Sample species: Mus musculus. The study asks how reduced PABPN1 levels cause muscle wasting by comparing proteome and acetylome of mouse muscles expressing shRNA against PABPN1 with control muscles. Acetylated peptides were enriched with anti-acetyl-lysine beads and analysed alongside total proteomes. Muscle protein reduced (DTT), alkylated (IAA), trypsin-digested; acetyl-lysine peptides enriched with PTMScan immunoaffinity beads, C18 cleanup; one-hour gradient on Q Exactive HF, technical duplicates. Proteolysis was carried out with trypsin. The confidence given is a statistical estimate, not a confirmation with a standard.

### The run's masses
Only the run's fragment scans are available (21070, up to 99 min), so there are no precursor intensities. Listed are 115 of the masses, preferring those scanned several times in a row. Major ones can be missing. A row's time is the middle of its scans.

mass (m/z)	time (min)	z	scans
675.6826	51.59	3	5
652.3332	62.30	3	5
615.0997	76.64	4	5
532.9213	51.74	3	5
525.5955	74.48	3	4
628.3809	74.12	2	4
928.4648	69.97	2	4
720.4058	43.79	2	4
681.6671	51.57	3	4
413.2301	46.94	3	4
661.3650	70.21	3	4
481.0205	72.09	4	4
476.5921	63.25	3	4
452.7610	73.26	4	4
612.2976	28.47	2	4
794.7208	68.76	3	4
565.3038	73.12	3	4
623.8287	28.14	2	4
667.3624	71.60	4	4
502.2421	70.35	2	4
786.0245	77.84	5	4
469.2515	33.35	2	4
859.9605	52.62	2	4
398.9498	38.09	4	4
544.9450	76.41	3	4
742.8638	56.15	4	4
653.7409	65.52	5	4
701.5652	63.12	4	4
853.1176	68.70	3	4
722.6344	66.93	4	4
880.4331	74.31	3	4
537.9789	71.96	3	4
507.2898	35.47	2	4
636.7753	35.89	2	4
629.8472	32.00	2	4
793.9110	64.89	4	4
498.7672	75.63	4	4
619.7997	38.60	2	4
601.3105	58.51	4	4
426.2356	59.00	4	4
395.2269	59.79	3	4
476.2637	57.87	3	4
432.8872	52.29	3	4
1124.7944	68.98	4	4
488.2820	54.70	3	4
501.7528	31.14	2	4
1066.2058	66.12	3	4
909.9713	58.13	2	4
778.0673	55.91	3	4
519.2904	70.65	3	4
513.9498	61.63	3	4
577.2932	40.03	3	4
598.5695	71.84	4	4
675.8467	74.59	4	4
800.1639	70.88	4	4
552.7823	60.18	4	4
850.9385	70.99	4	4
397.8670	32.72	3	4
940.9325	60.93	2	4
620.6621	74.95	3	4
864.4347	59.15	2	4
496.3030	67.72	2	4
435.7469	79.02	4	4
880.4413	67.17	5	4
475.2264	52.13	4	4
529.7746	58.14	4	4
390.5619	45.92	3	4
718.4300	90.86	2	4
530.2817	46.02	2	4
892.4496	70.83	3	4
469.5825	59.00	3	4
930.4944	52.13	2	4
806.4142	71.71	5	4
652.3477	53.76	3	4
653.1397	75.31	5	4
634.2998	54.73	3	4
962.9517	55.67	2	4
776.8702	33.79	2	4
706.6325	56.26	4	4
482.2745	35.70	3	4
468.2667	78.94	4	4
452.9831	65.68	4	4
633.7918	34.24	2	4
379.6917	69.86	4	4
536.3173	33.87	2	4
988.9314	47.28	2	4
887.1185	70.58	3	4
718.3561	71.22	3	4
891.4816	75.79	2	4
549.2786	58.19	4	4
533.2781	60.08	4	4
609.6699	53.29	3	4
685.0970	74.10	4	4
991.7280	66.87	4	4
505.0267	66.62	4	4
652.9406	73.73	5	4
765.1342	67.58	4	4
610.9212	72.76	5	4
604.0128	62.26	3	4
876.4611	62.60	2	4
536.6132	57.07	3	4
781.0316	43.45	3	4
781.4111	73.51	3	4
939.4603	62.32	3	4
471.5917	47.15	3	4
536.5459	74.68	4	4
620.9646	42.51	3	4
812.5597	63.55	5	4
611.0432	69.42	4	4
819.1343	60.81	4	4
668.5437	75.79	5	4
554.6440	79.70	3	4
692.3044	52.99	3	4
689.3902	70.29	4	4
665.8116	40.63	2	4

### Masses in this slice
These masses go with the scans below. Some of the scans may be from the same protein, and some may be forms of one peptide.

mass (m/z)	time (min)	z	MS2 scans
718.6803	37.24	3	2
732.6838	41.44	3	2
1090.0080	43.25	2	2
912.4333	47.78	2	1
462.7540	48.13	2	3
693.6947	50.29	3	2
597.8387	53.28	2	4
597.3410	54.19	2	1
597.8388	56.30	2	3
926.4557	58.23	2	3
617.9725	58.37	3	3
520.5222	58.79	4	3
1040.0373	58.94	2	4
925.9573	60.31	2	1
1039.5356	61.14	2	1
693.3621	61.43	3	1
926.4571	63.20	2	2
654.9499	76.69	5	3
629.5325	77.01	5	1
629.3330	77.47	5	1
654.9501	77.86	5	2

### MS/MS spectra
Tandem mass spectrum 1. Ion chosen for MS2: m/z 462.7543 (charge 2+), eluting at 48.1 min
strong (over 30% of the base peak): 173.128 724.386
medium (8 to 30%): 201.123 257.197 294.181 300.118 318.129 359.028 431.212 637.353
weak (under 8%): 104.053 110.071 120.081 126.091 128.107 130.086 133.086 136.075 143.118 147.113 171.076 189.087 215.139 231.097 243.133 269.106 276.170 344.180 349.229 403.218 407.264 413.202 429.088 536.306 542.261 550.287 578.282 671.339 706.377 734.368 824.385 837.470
Fragment annotation: {"imm F": 120.081, "y1-NH3": 130.086, "y1": 147.113, "int ST-H2O": 171.076, "a2": 173.128, "int ST": 189.087, "b2": 201.123, "int EL-CO": 215.139, "int TE": 231.097, "int EL": 243.133, "y2-H2O": 276.170, "y2": 294.181, "int STE-H2O": 300.118, "int STE": 318.129, "int TEL": 344.180, "y3": 407.264, "int LSTE": 431.212, "y4": 536.306, "y5": 637.353, "y6-H2O": 706.377, "y6": 724.386, "y7": 837.470}
Proposed sequence: SLSTELFK [about even] / SLSTEIFK [about even]
From: Myosin-4 (Myh4, Q5SX39) (or a close relative)

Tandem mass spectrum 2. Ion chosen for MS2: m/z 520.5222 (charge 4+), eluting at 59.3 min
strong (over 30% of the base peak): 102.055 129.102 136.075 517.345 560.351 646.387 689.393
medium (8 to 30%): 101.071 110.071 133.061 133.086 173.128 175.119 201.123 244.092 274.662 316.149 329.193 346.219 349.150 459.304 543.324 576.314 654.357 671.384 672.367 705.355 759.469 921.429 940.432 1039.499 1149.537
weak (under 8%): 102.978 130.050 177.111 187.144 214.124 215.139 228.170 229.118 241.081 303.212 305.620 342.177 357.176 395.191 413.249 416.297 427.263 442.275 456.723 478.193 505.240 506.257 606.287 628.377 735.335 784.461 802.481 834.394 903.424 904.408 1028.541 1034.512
Fragment annotation: {"imm Q": 101.071, "imm E": 102.055, "imm Y": 136.075, "int SL-CO": 173.128, "y1": 175.119, "int TL-CO": 187.144, "int SL": 201.123, "int TL": 215.139, "b2": 228.170, "int LD": 229.118, "int DQ": 244.092, "int SLD": 316.149, "y2-NH3": 329.193, "y2": 346.219, "int NAY": 349.150, "int LDQ": 357.176, "b4": 413.249, "y3-NH3": 442.275, "y3": 459.304, "int NAYE": 478.193, "y4-NH3": 543.324, "y4": 560.351, "b5": 576.314, "y5-H2O": 671.384, "y5-NH3": 672.367, "y5": 689.393, "b6": 705.355, "y6-H2O": 784.461, "y6": 802.481, "b7": 834.394, "b8-H2O": 903.424, "b8-NH3": 904.408, "b8": 921.429, "y8-NH3": 1028.541, "b9": 1034.512, "b10": 1149.537}
Proposed sequence: VKNAYEESLDQLETLK(+43.01)R [highly likely]
From: Myosin-4 (Myh4, Q5SX39)

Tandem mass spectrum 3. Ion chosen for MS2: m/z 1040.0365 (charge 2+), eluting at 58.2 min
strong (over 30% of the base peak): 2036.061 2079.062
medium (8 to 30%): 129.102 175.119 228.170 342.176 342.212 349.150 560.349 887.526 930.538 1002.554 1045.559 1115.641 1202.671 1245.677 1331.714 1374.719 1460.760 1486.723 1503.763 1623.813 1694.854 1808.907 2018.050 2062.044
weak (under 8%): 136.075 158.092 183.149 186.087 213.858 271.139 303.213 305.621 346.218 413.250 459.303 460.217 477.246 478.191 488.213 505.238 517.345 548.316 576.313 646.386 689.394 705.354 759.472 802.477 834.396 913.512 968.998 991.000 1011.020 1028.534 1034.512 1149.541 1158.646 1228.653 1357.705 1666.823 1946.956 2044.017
Same neutral mass as scan 2, at another charge. Recurring here: scan 2's b9, b10, y1, y2, y3, y4, y5 and y6.
Fragment annotation: {"imm Y": 136.075, "y1-NH3": 158.092, "y1": 175.119, "b2": 228.170, "b3": 342.212, "y2": 346.218, "int NAY": 349.150, "b4": 413.250, "y3": 459.303, "int KNAY": 477.246, "int NAYE": 478.191, "a5": 548.316, "y4": 560.349, "b5": 576.313, "y5": 689.394, "b6": 705.354, "y6": 802.477, "b7": 834.396, "y7-NH3": 913.512, "y7": 930.538, "y8-NH3": 1028.534, "b9": 1034.512, "y8": 1045.559, "b10": 1149.541, "y9": 1158.646, "y10-NH3": 1228.653, "y10": 1245.677, "y11-NH3": 1357.705, "y11": 1374.719, "y12-NH3": 1486.723, "y12": 1503.763, "y13": 1666.823, "p": 2079.062}
Proposed sequence: VKNAYEESLDQLETLK(+43.01)R [highly likely]
From: Myosin-4 (Myh4, Q5SX39)

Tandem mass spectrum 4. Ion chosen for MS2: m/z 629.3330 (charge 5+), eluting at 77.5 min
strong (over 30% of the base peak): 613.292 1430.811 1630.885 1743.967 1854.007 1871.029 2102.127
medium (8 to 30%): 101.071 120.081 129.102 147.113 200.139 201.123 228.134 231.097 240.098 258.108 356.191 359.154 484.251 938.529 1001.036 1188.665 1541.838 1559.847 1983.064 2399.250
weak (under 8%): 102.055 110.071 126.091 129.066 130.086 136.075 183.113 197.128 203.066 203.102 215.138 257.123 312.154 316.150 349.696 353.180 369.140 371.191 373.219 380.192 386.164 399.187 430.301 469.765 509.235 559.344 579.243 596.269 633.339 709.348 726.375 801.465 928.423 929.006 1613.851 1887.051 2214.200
Fragment annotation: {"imm Q": 101.071, "imm E": 102.055, "imm H": 110.071, "imm K(ac)-NH3": 126.091, "y1-H2O": 129.102, "y1-NH3": 130.086, "y1": 147.113, "int IS-H2O": 183.113, "int LT-H2O": 197.128, "a2": 200.139, "int IS": 201.123, "int SD": 203.066, "int TE-CO": 203.102, "int LT": 215.138, "b2": 228.134, "int TE": 231.097, "int QE-H2O": 240.098, "int QQ": 257.123, "int QE": 258.108, "int ISD": 316.150, "int QEI-H2O": 353.180, "b3": 356.191, "int TEQ": 359.154, "int QEI": 371.191, "int IHE": 380.192, "int QQE": 386.164, "y3": 430.301, "y7++": 469.765, "b4": 484.251, "int HELE": 509.235, "y4": 559.344, "b5-NH3": 596.269, "b5": 613.292, "b6-NH3": 709.348, "b6": 726.375, "y6": 801.465, "b8": 928.423, "y7": 938.529, "y17++": 1001.036, "y9": 1188.665, "y12": 1430.811, "y13-H2O": 1541.838, "y13": 1559.847, "y14-NH3": 1613.851, "y14": 1630.885, "y15": 1743.967, "y16-H2O": 1854.007, "y17-H2O": 1983.064, "y18": 2102.127, "y21-H2O": 2399.250}
Proposed sequence: NLQQEISDLTEQIAEGGKHIHELEK(+42.01)IK [almost certain]
From: Myosin-4 (Myh4, Q5SX39) (or a close relative)

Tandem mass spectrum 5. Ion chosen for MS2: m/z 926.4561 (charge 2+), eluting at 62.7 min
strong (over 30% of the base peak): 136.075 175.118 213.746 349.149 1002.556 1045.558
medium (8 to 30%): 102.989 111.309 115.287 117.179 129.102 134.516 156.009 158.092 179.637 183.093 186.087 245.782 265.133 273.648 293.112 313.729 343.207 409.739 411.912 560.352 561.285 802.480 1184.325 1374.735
Compared with scan 3, the neutral mass is about 227.16 Da lighter. Shared peaks include that scan's y1, y4, y6, y8 and y11. Moved by the same mass: scan 3's b4 to 186.087 (b2 here), b5 to 349.149 (b3 here).
Fragment annotation: {"imm Y": 136.075, "a2": 158.092, "y1": 175.118, "b2": 186.087, "int YE": 293.112, "b3": 349.149, "y4": 560.352, "y6": 802.480, "y8": 1045.558, "y11": 1374.735}
Proposed sequence: NAYEESLDQLETLK(+43.01)R [more likely than not]
From: Myosin-4 (Myh4, Q5SX39) (or a close relative), if the peptide is right

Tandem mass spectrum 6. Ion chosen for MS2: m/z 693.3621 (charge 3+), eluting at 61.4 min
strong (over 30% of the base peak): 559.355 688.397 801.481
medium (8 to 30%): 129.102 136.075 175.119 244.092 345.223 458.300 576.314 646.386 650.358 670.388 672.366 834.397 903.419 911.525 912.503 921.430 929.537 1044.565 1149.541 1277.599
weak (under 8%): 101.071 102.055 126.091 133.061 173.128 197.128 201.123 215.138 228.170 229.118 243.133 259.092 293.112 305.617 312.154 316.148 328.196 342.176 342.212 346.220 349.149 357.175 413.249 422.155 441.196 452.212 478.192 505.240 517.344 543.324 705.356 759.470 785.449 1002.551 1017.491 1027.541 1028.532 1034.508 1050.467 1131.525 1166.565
Relative to scan 3, this peptide measures about 0.99 Da lighter. Recurring here: scan 3's b3, b4, b5, b6, b7, b9, b10 and y1. Moved by the same mass: scan 3's y2 to 345.223, y4 to 559.355, y5 to 688.397, y6 to 801.481, y7 to 929.537.
Fragment annotation: {"imm Q": 101.071, "imm E": 102.055, "imm K(ac)-NH3": 126.091, "imm Y": 136.075, "int SL-CO": 173.128, "y1": 175.119, "int TL-H2O": 197.128, "int SL": 201.123, "int TL": 215.138, "b2": 228.170, "int LD": 229.118, "int LE": 243.133, "int DQ": 244.092, "int EE": 259.092, "int YE": 293.112, "int SLD": 316.148, "y2-NH3": 328.196, "b3": 342.212, "y2": 345.223, "int NAY": 349.149, "int LDQ": 357.175, "b4": 413.249, "int YEE": 422.155, "b8-H2O++": 452.212, "int NAYE": 478.192, "y4": 559.355, "b5": 576.314, "y5-H2O": 670.388, "y5": 688.397, "b6": 705.356, "y6": 801.481, "b7": 834.397, "b8-H2O": 903.419, "y7-H2O": 911.525, "b8": 921.430, "y7": 929.537, "b9-NH3": 1017.491, "y8-NH3": 1027.541, "b9": 1034.508, "y8": 1044.565, "b10-H2O": 1131.525, "b10": 1149.541, "b11": 1277.599}
Proposed sequence: VKNAYEESLDQLETLK(+42.01)R [highly likely]
From: Myosin-4 (Myh4, Q5SX39)

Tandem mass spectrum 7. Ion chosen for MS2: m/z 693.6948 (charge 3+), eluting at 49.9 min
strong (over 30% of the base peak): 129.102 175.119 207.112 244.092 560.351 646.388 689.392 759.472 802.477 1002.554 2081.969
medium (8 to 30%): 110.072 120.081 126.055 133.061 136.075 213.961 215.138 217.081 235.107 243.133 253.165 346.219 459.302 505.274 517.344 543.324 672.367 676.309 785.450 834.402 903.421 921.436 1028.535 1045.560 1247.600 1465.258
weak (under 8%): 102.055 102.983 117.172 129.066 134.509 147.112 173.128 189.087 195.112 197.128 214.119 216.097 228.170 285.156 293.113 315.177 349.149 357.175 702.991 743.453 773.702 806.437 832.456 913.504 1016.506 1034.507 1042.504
Same neutral mass as scan 2, at another charge, but 9 min earlier. Shared peaks include that scan's b8, b9, y1, y2, y3, y4, y5 and y6.
Fragment annotation: {"imm E": 102.055, "imm Y": 136.075, "y1": 175.119, "int ES-CO": 189.087, "int TL-H2O": 197.128, "int AY-CO": 207.112, "int TL": 215.138, "int DQ-CO": 216.097, "int ES": 217.081, "b2": 228.170, "int AY": 235.107, "int LE": 243.133, "int DQ": 244.092, "int YE": 293.113, "y2": 346.219, "int NAY": 349.149, "int LDQ": 357.175, "y3": 459.302, "y4-NH3": 543.324, "y4": 560.351, "y5-NH3": 672.367, "y5": 689.392, "y6-NH3": 785.450, "y6": 802.477, "b7": 834.402, "b8-H2O": 903.421, "y7-NH3": 913.504, "b8": 921.436, "b9-H2O": 1016.506, "y8-NH3": 1028.535, "b9": 1034.507, "y8": 1045.560}
Proposed sequence: VKNAYEESLDQLETLK(+43.01)R [highly likely]
From: Myosin-4 (Myh4, Q5SX39)

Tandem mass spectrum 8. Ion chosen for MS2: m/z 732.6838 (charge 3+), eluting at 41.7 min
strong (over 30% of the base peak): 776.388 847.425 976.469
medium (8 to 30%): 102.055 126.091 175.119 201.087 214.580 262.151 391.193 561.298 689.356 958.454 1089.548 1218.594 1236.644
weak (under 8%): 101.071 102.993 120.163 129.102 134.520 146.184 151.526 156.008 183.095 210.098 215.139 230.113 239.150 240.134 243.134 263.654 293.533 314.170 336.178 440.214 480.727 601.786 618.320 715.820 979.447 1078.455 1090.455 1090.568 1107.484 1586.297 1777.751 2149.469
Fragment annotation: {"a1": 101.071, "imm E": 102.055, "imm K(ac)-NH3": 126.091, "y1": 175.119, "int AE": 201.087, "int EL-CO": 215.139, "int TQ": 230.113, "b2-H2O": 239.150, "b2-NH3": 240.134, "int EL": 243.134, "y2": 262.151, "int AEL": 314.170, "y5-H2O++": 336.178, "y3": 391.193, "b8-H2O++": 480.727, "y4": 561.298, "b10-H2O++": 601.786, "y5": 689.356, "y6": 776.388, "y7": 847.425, "y8-H2O": 958.454, "y8": 976.469, "y9": 1089.548, "b9": 1107.484, "y10": 1218.594}
Proposed sequence: QKYEETQAELEASQK(+42.01)ESR [almost certain]
From: Myosin-4 (Myh4, Q5SX39)

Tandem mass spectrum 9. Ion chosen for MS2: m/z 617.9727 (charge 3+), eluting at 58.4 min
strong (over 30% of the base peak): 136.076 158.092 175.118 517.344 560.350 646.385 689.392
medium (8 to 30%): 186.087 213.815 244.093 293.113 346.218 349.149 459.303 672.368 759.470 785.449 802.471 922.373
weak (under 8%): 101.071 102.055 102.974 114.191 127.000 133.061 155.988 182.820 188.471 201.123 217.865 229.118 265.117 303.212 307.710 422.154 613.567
Against scan 3, this peptide measures about 227.16 Da lighter. Shared peaks include scan 3's y1, y2, y3, y4, y5 and y6. Shifted by that mass: scan 3's b4 to 186.087 (b2 here), b5 to 349.149 (b3 here), b10 to 922.373 (b8 here).
Fragment annotation: {"imm Q": 101.071, "imm E": 102.055, "imm Y": 136.076, "a2": 158.092, "y1": 175.118, "b2": 186.087, "int SL": 201.123, "int LD": 229.118, "int DQ": 244.093, "int YE-CO": 265.117, "int YE": 293.113, "y2": 346.218, "b3": 349.149, "int YEE": 422.154, "y3": 459.303, "y4": 560.350, "y5-NH3": 672.368, "y5": 689.392, "y6-NH3": 785.449, "y6": 802.471, "b8": 922.373}
Proposed sequence: NAYEESLDQLETLK(+43.01)R [highly likely]
From: Myosin-4 (Myh4, Q5SX39) (or a close relative)

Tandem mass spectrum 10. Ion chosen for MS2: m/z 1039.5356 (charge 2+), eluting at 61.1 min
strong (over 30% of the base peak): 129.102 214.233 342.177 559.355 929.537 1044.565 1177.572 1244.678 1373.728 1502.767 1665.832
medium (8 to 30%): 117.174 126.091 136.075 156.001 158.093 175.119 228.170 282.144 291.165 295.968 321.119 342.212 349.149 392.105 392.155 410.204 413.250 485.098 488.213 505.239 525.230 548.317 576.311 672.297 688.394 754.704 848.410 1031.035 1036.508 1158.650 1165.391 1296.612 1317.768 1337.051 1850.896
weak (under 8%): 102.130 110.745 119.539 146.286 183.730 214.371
The same neutral mass as scan 6, in a different charge state and at about the same time. Recurring here: scan 6's b3, b4, b5, y1, y4, y5, y7 and y8.
Fragment annotation: {"imm K(ac)-NH3": 126.091, "imm Y": 136.075, "y1-NH3": 158.093, "y1": 175.119, "b2": 228.170, "b3": 342.212, "int NAY": 349.149, "b4": 413.250, "a5": 548.317, "y4": 559.355, "b5": 576.311, "y5": 688.394, "y7": 929.537, "p-NH3++": 1031.035, "y8": 1044.565, "y10": 1244.678, "y11": 1373.728, "y12": 1502.767, "y13": 1665.832, "y15": 1850.896}
Proposed sequence: VKNAYEESLDQLETLK(+42.01)R [almost certain]
From: Myosin-4 (Myh4, Q5SX39)

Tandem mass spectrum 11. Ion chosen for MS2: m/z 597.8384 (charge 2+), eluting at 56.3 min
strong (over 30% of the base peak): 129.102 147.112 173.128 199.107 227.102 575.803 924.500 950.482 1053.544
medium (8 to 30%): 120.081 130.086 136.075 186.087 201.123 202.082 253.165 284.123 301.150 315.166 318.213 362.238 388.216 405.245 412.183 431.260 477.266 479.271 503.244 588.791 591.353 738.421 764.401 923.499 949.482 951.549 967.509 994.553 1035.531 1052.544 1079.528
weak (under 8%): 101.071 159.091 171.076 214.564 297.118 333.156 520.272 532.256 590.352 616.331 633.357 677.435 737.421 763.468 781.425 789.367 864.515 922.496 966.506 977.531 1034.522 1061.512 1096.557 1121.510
Fragment annotation: {"imm F": 120.081, "y1-H2O": 129.102, "y1-NH3": 130.086, "y1": 147.112, "a2": 173.128, "b2": 201.123, "y5": 677.435, "y8-NH3": 977.531, "y8": 994.553}
Proposed sequence: SLSTELFK(+43.01)VK [less likely]
From: Myosin-4 (Myh4, Q5SX39), if the peptide is right

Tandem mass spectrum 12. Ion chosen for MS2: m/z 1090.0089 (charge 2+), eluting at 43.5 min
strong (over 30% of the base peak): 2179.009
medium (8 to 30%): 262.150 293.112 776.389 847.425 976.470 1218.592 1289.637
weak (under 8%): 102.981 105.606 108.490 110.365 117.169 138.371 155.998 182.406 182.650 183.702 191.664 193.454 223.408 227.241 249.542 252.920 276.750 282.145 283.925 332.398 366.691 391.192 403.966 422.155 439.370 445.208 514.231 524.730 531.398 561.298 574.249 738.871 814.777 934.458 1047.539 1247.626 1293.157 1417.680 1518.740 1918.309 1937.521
Compared with scan 8, this peptide measures about 17.03 Da lighter. Recurring here: scan 8's y2, y3, y4, y6, y7, y8 and y10.
Fragment annotation: {"y2": 262.150, "y3": 391.192, "int YEE": 422.155, "b4-H2O": 514.231, "y4": 561.298, "y6": 776.389, "y7": 847.425, "y8": 976.470, "y10": 1218.592, "y11": 1289.637, "y12": 1417.680, "y13": 1518.740, "p": 2179.009}
Proposed sequence: (-17.03)-QKYEETQAELEASQK(+42.01)ESR [almost certain]
From: Myosin-4 (Myh4, Q5SX39)

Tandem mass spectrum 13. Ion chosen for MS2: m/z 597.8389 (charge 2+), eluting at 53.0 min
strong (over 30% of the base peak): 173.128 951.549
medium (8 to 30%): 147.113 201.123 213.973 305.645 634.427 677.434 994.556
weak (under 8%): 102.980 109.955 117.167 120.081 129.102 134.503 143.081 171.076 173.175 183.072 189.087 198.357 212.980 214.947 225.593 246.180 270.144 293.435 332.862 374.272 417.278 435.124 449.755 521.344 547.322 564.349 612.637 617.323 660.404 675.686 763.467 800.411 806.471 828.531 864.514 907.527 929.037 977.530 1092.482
Fragment annotation: {"imm F": 120.081, "y1-H2O": 129.102, "y1": 147.113, "int ST-H2O": 171.076, "a2": 173.128, "int ST": 189.087, "b2": 201.123, "y2": 246.180, "b3-H2O": 270.144, "y3": 417.278, "y4-NH3": 547.322, "y4": 564.349, "y5-NH3": 660.404, "y5": 677.434, "y6": 806.471, "y7": 907.527, "y8-NH3": 977.530, "y8": 994.556}
Proposed sequence: SLSTELFK(+43.01)VK [highly likely]
From: Myosin-4 (Myh4, Q5SX39)

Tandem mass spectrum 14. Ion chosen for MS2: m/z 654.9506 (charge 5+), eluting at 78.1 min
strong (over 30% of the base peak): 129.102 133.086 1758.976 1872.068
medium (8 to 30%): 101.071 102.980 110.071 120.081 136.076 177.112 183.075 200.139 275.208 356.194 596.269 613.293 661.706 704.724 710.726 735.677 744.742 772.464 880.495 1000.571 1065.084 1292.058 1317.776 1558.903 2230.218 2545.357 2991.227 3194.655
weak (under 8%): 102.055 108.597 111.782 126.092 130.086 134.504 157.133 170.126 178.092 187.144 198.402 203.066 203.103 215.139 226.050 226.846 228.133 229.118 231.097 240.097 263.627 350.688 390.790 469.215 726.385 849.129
Fragment annotation: {"imm Q": 101.071, "imm E": 102.055, "imm H": 110.071, "imm K(ac)-NH3": 126.092, "y1-H2O": 129.102, "y1-NH3": 130.086, "int LT-CO": 187.144, "a2": 200.139, "int SD": 203.066, "int TE-CO": 203.103, "int LT": 215.139, "b2": 228.133, "int DL": 229.118, "int TE": 231.097, "y2": 275.208, "b3": 356.194, "b5-NH3": 596.269, "b5": 613.293, "b6": 726.385, "y22+++": 849.129, "y17++": 1000.571, "y18++": 1065.084, "y13": 1558.903, "y15": 1758.976, "y16": 1872.068, "y19": 2230.218, "y22": 2545.357}
Proposed sequence: NLQQEISDLTEQIAEGGKHIHELEK(+42.01)IKK [about even] / NLQQEISDLTEQIAEGGK(+42.01)HIHELEKIKK [about even]
From: Myosin-4 (Myh4, Q5SX39) (or a close relative)

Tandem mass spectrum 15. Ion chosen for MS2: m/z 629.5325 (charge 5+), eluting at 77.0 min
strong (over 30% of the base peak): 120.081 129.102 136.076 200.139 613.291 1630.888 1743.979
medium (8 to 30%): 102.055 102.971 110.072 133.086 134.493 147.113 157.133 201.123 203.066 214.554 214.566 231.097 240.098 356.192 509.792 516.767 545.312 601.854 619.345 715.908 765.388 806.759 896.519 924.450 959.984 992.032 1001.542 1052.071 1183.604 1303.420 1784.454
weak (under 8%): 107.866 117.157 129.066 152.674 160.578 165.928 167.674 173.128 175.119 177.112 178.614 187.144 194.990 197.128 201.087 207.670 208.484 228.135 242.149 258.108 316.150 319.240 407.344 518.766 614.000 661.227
Fragment annotation: {"imm E": 102.055, "imm H": 110.072, "y1-H2O": 129.102, "y1": 147.113, "a2": 200.139, "b2": 228.135, "int AEG-H2O": 240.098, "int AEG": 258.108, "int ISD": 316.150, "b3": 356.192, "b5": 613.291, "y12++": 715.908, "y7": 896.519, "y17-H2O++": 992.032, "y14": 1630.888, "y15": 1743.979}
Proposed sequence: NLQQEISDLTEQIAEGGK(+42.01)HIHELEKIK as its M+1 isotope [more likely than not] / NLQQEISDLTEQIAEGGKHIHELEK(+42.01)IK as its M+1 isotope [less likely]
From: Myosin-4 (Myh4, Q5SX39) (or a close relative)

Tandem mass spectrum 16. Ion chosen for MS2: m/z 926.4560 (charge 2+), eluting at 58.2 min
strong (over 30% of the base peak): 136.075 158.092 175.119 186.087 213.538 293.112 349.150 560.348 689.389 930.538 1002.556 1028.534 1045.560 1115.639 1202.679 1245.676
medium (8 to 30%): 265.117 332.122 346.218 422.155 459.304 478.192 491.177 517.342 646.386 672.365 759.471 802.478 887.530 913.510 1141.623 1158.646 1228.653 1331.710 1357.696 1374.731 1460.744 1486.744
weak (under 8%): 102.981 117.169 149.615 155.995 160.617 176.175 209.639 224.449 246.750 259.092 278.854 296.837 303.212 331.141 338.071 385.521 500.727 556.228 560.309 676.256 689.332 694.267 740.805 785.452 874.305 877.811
The same neutral mass as scan 9, at another charge and at about the same time. Recurring here: scan 9's b2, b3, y1, y2, y3, y4, y5 and y6.
Fragment annotation: {"imm Y": 136.075, "a2": 158.092, "y1": 175.119, "b2": 186.087, "int EE": 259.092, "int YE-CO": 265.117, "int YE": 293.112, "b3-H2O": 331.141, "b3-NH3": 332.122, "y2": 346.218, "b3": 349.150, "int YEE": 422.155, "y3": 459.304, "b4": 478.192, "y4": 560.348, "y5-NH3": 672.365, "b6-H2O": 676.256, "y5": 689.389, "b6": 694.267, "y6-NH3": 785.452, "y6": 802.478, "y7-NH3": 913.510, "y7": 930.538, "y8-NH3": 1028.534, "y8": 1045.560, "y9-NH3": 1141.623, "y9": 1158.646, "y10-NH3": 1228.653, "y10": 1245.676, "y11-NH3": 1357.696, "y11": 1374.731, "y12-NH3": 1486.744}
Proposed sequence: NAYEESLDQLETLK(+43.01)R [highly likely]
From: Myosin-4 (Myh4, Q5SX39) (or a close relative)

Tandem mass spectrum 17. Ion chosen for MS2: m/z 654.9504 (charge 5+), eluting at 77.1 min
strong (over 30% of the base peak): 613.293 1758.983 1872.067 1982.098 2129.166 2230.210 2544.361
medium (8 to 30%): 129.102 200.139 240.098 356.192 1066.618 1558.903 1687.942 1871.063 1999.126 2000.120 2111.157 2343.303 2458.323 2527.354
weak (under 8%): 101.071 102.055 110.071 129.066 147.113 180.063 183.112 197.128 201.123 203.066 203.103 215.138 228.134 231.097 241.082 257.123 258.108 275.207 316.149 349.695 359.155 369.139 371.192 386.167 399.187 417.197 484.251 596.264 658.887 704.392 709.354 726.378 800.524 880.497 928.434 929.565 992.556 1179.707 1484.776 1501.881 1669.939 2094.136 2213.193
Relative to scan 4, this peptide measures about 128.09 Da heavier. Recurring here: scan 4's b2, b3, b4, b5, b6, b8 and y1. Moved by the same mass: scan 4's y6 to 929.565 (y7 here), y7 to 1066.618 (y8 here), y12 to 1558.903 (y13 here), y13 to 1687.942 (y14 here), y14 to 1758.983 (y15 here).
Fragment annotation: {"imm Q": 101.071, "imm E": 102.055, "imm H": 110.071, "y1-H2O": 129.102, "y1": 147.113, "int IS-H2O": 183.112, "int LT-H2O": 197.128, "a2": 200.139, "int IS": 201.123, "int SD": 203.066, "int TE-CO": 203.103, "int LT": 215.138, "b2": 228.134, "int TE": 231.097, "int QE-H2O": 240.098, "int QQ": 257.123, "int QE": 258.108, "y2": 275.207, "int ISD": 316.149, "b3": 356.192, "int TEQ": 359.155, "int QEI": 371.192, "int QQE": 386.167, "int SDLT": 417.197, "b4": 484.251, "b5-NH3": 596.264, "b5": 613.293, "y10++": 658.887, "b6-NH3": 709.354, "b6": 726.378, "y6": 800.524, "b8": 928.434, "y7": 929.565, "y8": 1066.618, "y9": 1179.707, "y12": 1501.881, "y13": 1558.903, "y14-H2O": 1669.939, "y14": 1687.942, "y15": 1758.983, "y16": 1872.067, "y17-H2O": 1982.098, "y17": 2000.120, "y18-H2O": 2111.157, "y18": 2129.166, "y19-NH3": 2213.193, "y19": 2230.210, "y20": 2343.303, "y21": 2458.323, "y22-H2O": 2527.354}
Proposed sequence: NLQQEISDLTEQIAEGGKHIHELEK(+42.01)IKK [highly likely]
From: Myosin-4 (Myh4, Q5SX39) (or a close relative)

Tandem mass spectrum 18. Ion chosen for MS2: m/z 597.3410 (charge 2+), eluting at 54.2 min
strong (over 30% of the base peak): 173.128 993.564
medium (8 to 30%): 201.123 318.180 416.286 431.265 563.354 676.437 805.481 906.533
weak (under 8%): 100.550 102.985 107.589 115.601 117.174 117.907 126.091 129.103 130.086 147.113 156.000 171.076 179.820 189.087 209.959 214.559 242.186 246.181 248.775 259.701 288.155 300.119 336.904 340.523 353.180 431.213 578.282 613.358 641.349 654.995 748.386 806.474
Compared with scan 13, this peptide measures about 1.00 Da lighter. Shared peaks include scan 13's b2, y1 and y2. Moved by the same mass: that scan's y3 to 416.286, y4 to 563.354, y5 to 676.437, y6 to 805.481, y7 to 906.533.
Fragment annotation: {"imm K(ac)-NH3": 126.091, "y1-H2O": 129.103, "y1-NH3": 130.086, "y1": 147.113, "int ST-H2O": 171.076, "a2": 173.128, "int ST": 189.087, "b2": 201.123, "y2": 246.181, "b3": 288.155, "int FK(+42.01)": 318.180, "y3": 416.286, "int LSTE": 431.213, "int LFK(+42.01)": 431.265, "y4": 563.354, "y5": 676.437, "y6": 805.481, "y7": 906.533, "y8": 993.564}
Proposed sequence: SLSTELFK(+42.01)VK [almost certain]
From: Myosin-4 (Myh4, Q5SX39)

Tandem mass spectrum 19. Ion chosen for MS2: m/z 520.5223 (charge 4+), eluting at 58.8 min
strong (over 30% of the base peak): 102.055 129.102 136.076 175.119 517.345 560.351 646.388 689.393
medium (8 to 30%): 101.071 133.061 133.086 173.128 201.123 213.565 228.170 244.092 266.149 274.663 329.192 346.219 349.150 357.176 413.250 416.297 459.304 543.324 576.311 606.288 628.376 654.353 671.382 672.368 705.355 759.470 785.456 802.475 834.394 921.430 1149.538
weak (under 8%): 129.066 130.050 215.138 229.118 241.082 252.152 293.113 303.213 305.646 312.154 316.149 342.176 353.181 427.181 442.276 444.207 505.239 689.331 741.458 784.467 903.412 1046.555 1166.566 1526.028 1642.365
The same precursor as scan 2 and at about the same time. Recurring here: scan 2's b8, b10, y1, y2, y3, y4, y5 and y6.
Fragment annotation: {"imm Q": 101.071, "imm E": 102.055, "imm Y": 136.076, "int SL-CO": 173.128, "y1": 175.119, "int SL": 201.123, "int TL": 215.138, "b2": 228.170, "int LD": 229.118, "int DQ": 244.092, "int YE": 293.113, "int SLD": 316.149, "y2-NH3": 329.192, "y2": 346.219, "int NAY": 349.150, "b6++": 353.181, "int LDQ": 357.176, "b4": 413.250, "y3-NH3": 442.276, "int SLDQ": 444.207, "y3": 459.304, "y4-NH3": 543.324, "y4": 560.351, "b5": 576.311, "y5-H2O": 671.382, "y5-NH3": 672.368, "y5": 689.393, "b6": 705.355, "y6-H2O": 784.467, "y6-NH3": 785.456, "y6": 802.475, "b7": 834.394, "b8-H2O": 903.412, "b8": 921.430, "b10": 1149.538}
Proposed sequence: VKNAYEESLDQLETLK(+43.01)R [highly likely]
From: Myosin-4 (Myh4, Q5SX39)

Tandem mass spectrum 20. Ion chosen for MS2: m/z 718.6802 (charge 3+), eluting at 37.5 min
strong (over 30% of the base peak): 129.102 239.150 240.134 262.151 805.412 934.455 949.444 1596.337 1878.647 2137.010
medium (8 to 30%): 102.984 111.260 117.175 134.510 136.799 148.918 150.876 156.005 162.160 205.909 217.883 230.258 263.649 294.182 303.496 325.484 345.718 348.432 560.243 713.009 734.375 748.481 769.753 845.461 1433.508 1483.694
Against scan 8, the neutral mass is about 42.01 Da lighter. The peaks in common include scan 8's y2. Shifted by that mass: scan 8's y6 to 734.375, y7 to 805.412, y8 to 934.455.
Fragment annotation: {"b2-H2O": 239.150, "b2-NH3": 240.134, "y2": 262.151, "p-NH3+++": 713.009, "y6": 734.375, "y7": 805.412, "y8": 934.455, "y16++": 949.444}
Proposed sequence: QKYEETQAELEASQKESR [highly likely]
From: Myosin-4 (Myh4, Q5SX39)

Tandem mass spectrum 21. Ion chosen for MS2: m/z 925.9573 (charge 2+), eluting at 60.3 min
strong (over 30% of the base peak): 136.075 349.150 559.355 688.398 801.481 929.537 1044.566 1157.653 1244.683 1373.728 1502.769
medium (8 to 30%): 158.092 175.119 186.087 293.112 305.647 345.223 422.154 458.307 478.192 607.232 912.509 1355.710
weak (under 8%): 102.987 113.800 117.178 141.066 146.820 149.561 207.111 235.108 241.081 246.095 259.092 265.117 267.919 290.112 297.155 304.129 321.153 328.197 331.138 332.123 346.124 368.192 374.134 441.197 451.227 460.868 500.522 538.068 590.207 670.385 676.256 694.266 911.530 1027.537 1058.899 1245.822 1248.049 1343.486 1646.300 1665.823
Relative to scan 10, this peptide measures about 227.16 Da lighter. The peaks in common include that scan's y4, y5, y7, y8, y10, y11, y12 and y13. Moved by the same mass: scan 10's b4 to 186.087 (b2 here), b5 to 349.150 (b3 here).
Fragment annotation: {"imm Y": 136.075, "a2": 158.092, "y1": 175.119, "b2": 186.087, "int AY-CO": 207.111, "int AY": 235.108, "int EE-H2O": 241.081, "int EE": 259.092, "int YE-CO": 265.117, "int YE": 293.112, "a3": 321.153, "y2-NH3": 328.197, "b3-H2O": 331.138, "b3-NH3": 332.123, "y2": 345.223, "int EES": 346.124, "b3": 349.150, "int YEE": 422.154, "y3": 458.307, "b4": 478.192, "y4": 559.355, "b5-NH3": 590.207, "b5": 607.232, "y5-H2O": 670.385, "b6-H2O": 676.256, "y5": 688.398, "b6": 694.266, "y6": 801.481, "y7-H2O": 911.530, "y7-NH3": 912.509, "y7": 929.537, "y8-NH3": 1027.537, "y8": 1044.566, "y9": 1157.653, "y10": 1244.683, "y11-H2O": 1355.710, "y11": 1373.728, "y12": 1502.769, "y13": 1665.823}
Proposed sequence: NAYEESLDQLETLK(+42.01)R [almost certain]
From: Myosin-4 (Myh4, Q5SX39) (or a close relative)

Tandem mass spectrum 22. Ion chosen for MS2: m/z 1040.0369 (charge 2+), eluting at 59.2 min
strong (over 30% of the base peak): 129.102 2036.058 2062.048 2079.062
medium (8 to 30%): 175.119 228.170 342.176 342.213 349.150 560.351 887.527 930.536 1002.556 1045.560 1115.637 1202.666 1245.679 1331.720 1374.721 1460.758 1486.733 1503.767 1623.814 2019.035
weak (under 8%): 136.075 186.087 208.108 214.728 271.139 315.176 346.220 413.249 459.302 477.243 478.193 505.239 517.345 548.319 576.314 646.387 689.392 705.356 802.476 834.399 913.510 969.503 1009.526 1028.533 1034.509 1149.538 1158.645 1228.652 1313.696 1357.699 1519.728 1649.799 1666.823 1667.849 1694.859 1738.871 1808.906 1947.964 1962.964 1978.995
Same neutral mass as scan 2, in a different charge state and at about the same time. Shared peaks include scan 2's b9, b10, y1, y2, y3, y4, y5 and y6.
Fragment annotation: {"imm Y": 136.075, "y1": 175.119, "b2": 228.170, "b3": 342.213, "y2": 346.220, "int NAY": 349.150, "b4": 413.249, "y3": 459.302, "int KNAY": 477.243, "int NAYE": 478.193, "a5": 548.319, "y4": 560.351, "b5": 576.314, "y5": 689.392, "b6": 705.356, "y6": 802.476, "b7": 834.399, "y7-NH3": 913.510, "y7": 930.536, "y8-NH3": 1028.533, "b9": 1034.509, "y8": 1045.560, "b10": 1149.538, "y9": 1158.645, "y10-NH3": 1228.652, "y10": 1245.679, "y11-NH3": 1357.699, "y11": 1374.721, "y12-NH3": 1486.733, "y12": 1503.767, "b13": 1519.728, "y13-NH3": 1649.799, "y13": 1666.823, "y16-NH3": 1962.964, "p": 2079.062}
Proposed sequence: VKNAYEESLDQLETLK(+43.01)R [highly likely]
From: Myosin-4 (Myh4, Q5SX39)

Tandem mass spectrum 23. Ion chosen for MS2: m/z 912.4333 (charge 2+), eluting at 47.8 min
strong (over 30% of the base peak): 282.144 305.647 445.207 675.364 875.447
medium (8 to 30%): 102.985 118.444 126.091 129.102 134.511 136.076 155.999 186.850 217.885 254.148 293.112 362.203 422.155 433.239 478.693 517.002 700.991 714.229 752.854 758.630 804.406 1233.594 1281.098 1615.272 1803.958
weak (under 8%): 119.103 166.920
Fragment annotation: {"imm K(ac)-NH3": 126.091, "y1-H2O": 129.102, "imm Y": 136.076, "b2-NH3": 282.144, "int YE": 293.112, "y3": 362.203, "int YEE": 422.155, "y4": 433.239, "b3-NH3": 445.207, "y6": 675.364, "y7": 804.406, "y8": 875.447, "y11": 1233.594}
Proposed sequence: QK(+42.01)YEETQAELEASQK [highly likely]
From: Myosin-4 (Myh4, Q5SX39)

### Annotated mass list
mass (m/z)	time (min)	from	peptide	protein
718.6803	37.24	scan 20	QKYEETQAELEASQKESR	Myh4
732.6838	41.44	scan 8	QKYEETQAELEASQK(+42.01)ESR	Myh4
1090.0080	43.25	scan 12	(-17.03)-QKYEETQAELEASQK(+42.01)ESR	Myh4
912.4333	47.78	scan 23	QK(+42.01)YEETQAELEASQK	Myh4
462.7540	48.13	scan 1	SLSTELFK (I or L uncertain)	Myh4 (or a close relative)
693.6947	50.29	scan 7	VKNAYEESLDQLETLK(+43.01)R	Myh4
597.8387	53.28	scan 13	SLSTELFK(+43.01)VK	Myh4
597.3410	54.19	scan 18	SLSTELFK(+42.01)VK	Myh4
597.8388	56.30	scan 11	SLSTELFK(+43.01)VK (only a guess)	Myh4, if the peptide is right
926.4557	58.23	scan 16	NAYEESLDQLETLK(+43.01)R	Myh4 (or a close relative)
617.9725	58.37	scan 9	NAYEESLDQLETLK(+43.01)R	Myh4 (or a close relative)
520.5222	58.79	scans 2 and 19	VKNAYEESLDQLETLK(+43.01)R	Myh4
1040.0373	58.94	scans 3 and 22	VKNAYEESLDQLETLK(+43.01)R	Myh4
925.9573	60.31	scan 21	NAYEESLDQLETLK(+42.01)R	Myh4 (or a close relative)
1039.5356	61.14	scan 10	VKNAYEESLDQLETLK(+42.01)R	Myh4
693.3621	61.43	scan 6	VKNAYEESLDQLETLK(+42.01)R	Myh4
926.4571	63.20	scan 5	NAYEESLDQLETLK(+43.01)R (uncertain)	Myh4 (or a close relative), if the peptide is right
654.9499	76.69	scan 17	NLQQEISDLTEQIAEGGKHIHELEK(+42.01)IKK	Myh4 (or a close relative)
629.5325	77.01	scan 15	NLQQEISDLTEQIAEGGK(+42.01)HIHELEKIK as its M+1 isotope (site uncertain)	Myh4 (or a close relative)
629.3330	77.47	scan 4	NLQQEISDLTEQIAEGGKHIHELEK(+42.01)IK	Myh4 (or a close relative)
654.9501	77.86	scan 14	NLQQEISDLTEQIAEGGKHIHELEK(+42.01)IKK (site uncertain)	Myh4 (or a close relative)

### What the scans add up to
- Scans 1, 2, 3, 4, 6, 7, 8, 9, 10, 12, 13, 14, 15, 16, 17, 18, 19, 20, 21, 22 and 23: 8 peptides of Myosin-4 (Myh4, Q5SX39). These scans cover residues 1462-1504 and 1508-1535 of its 1939 residues. 4 of the peptides could also come from a close relative. Scans 5 and 11 may belong here too.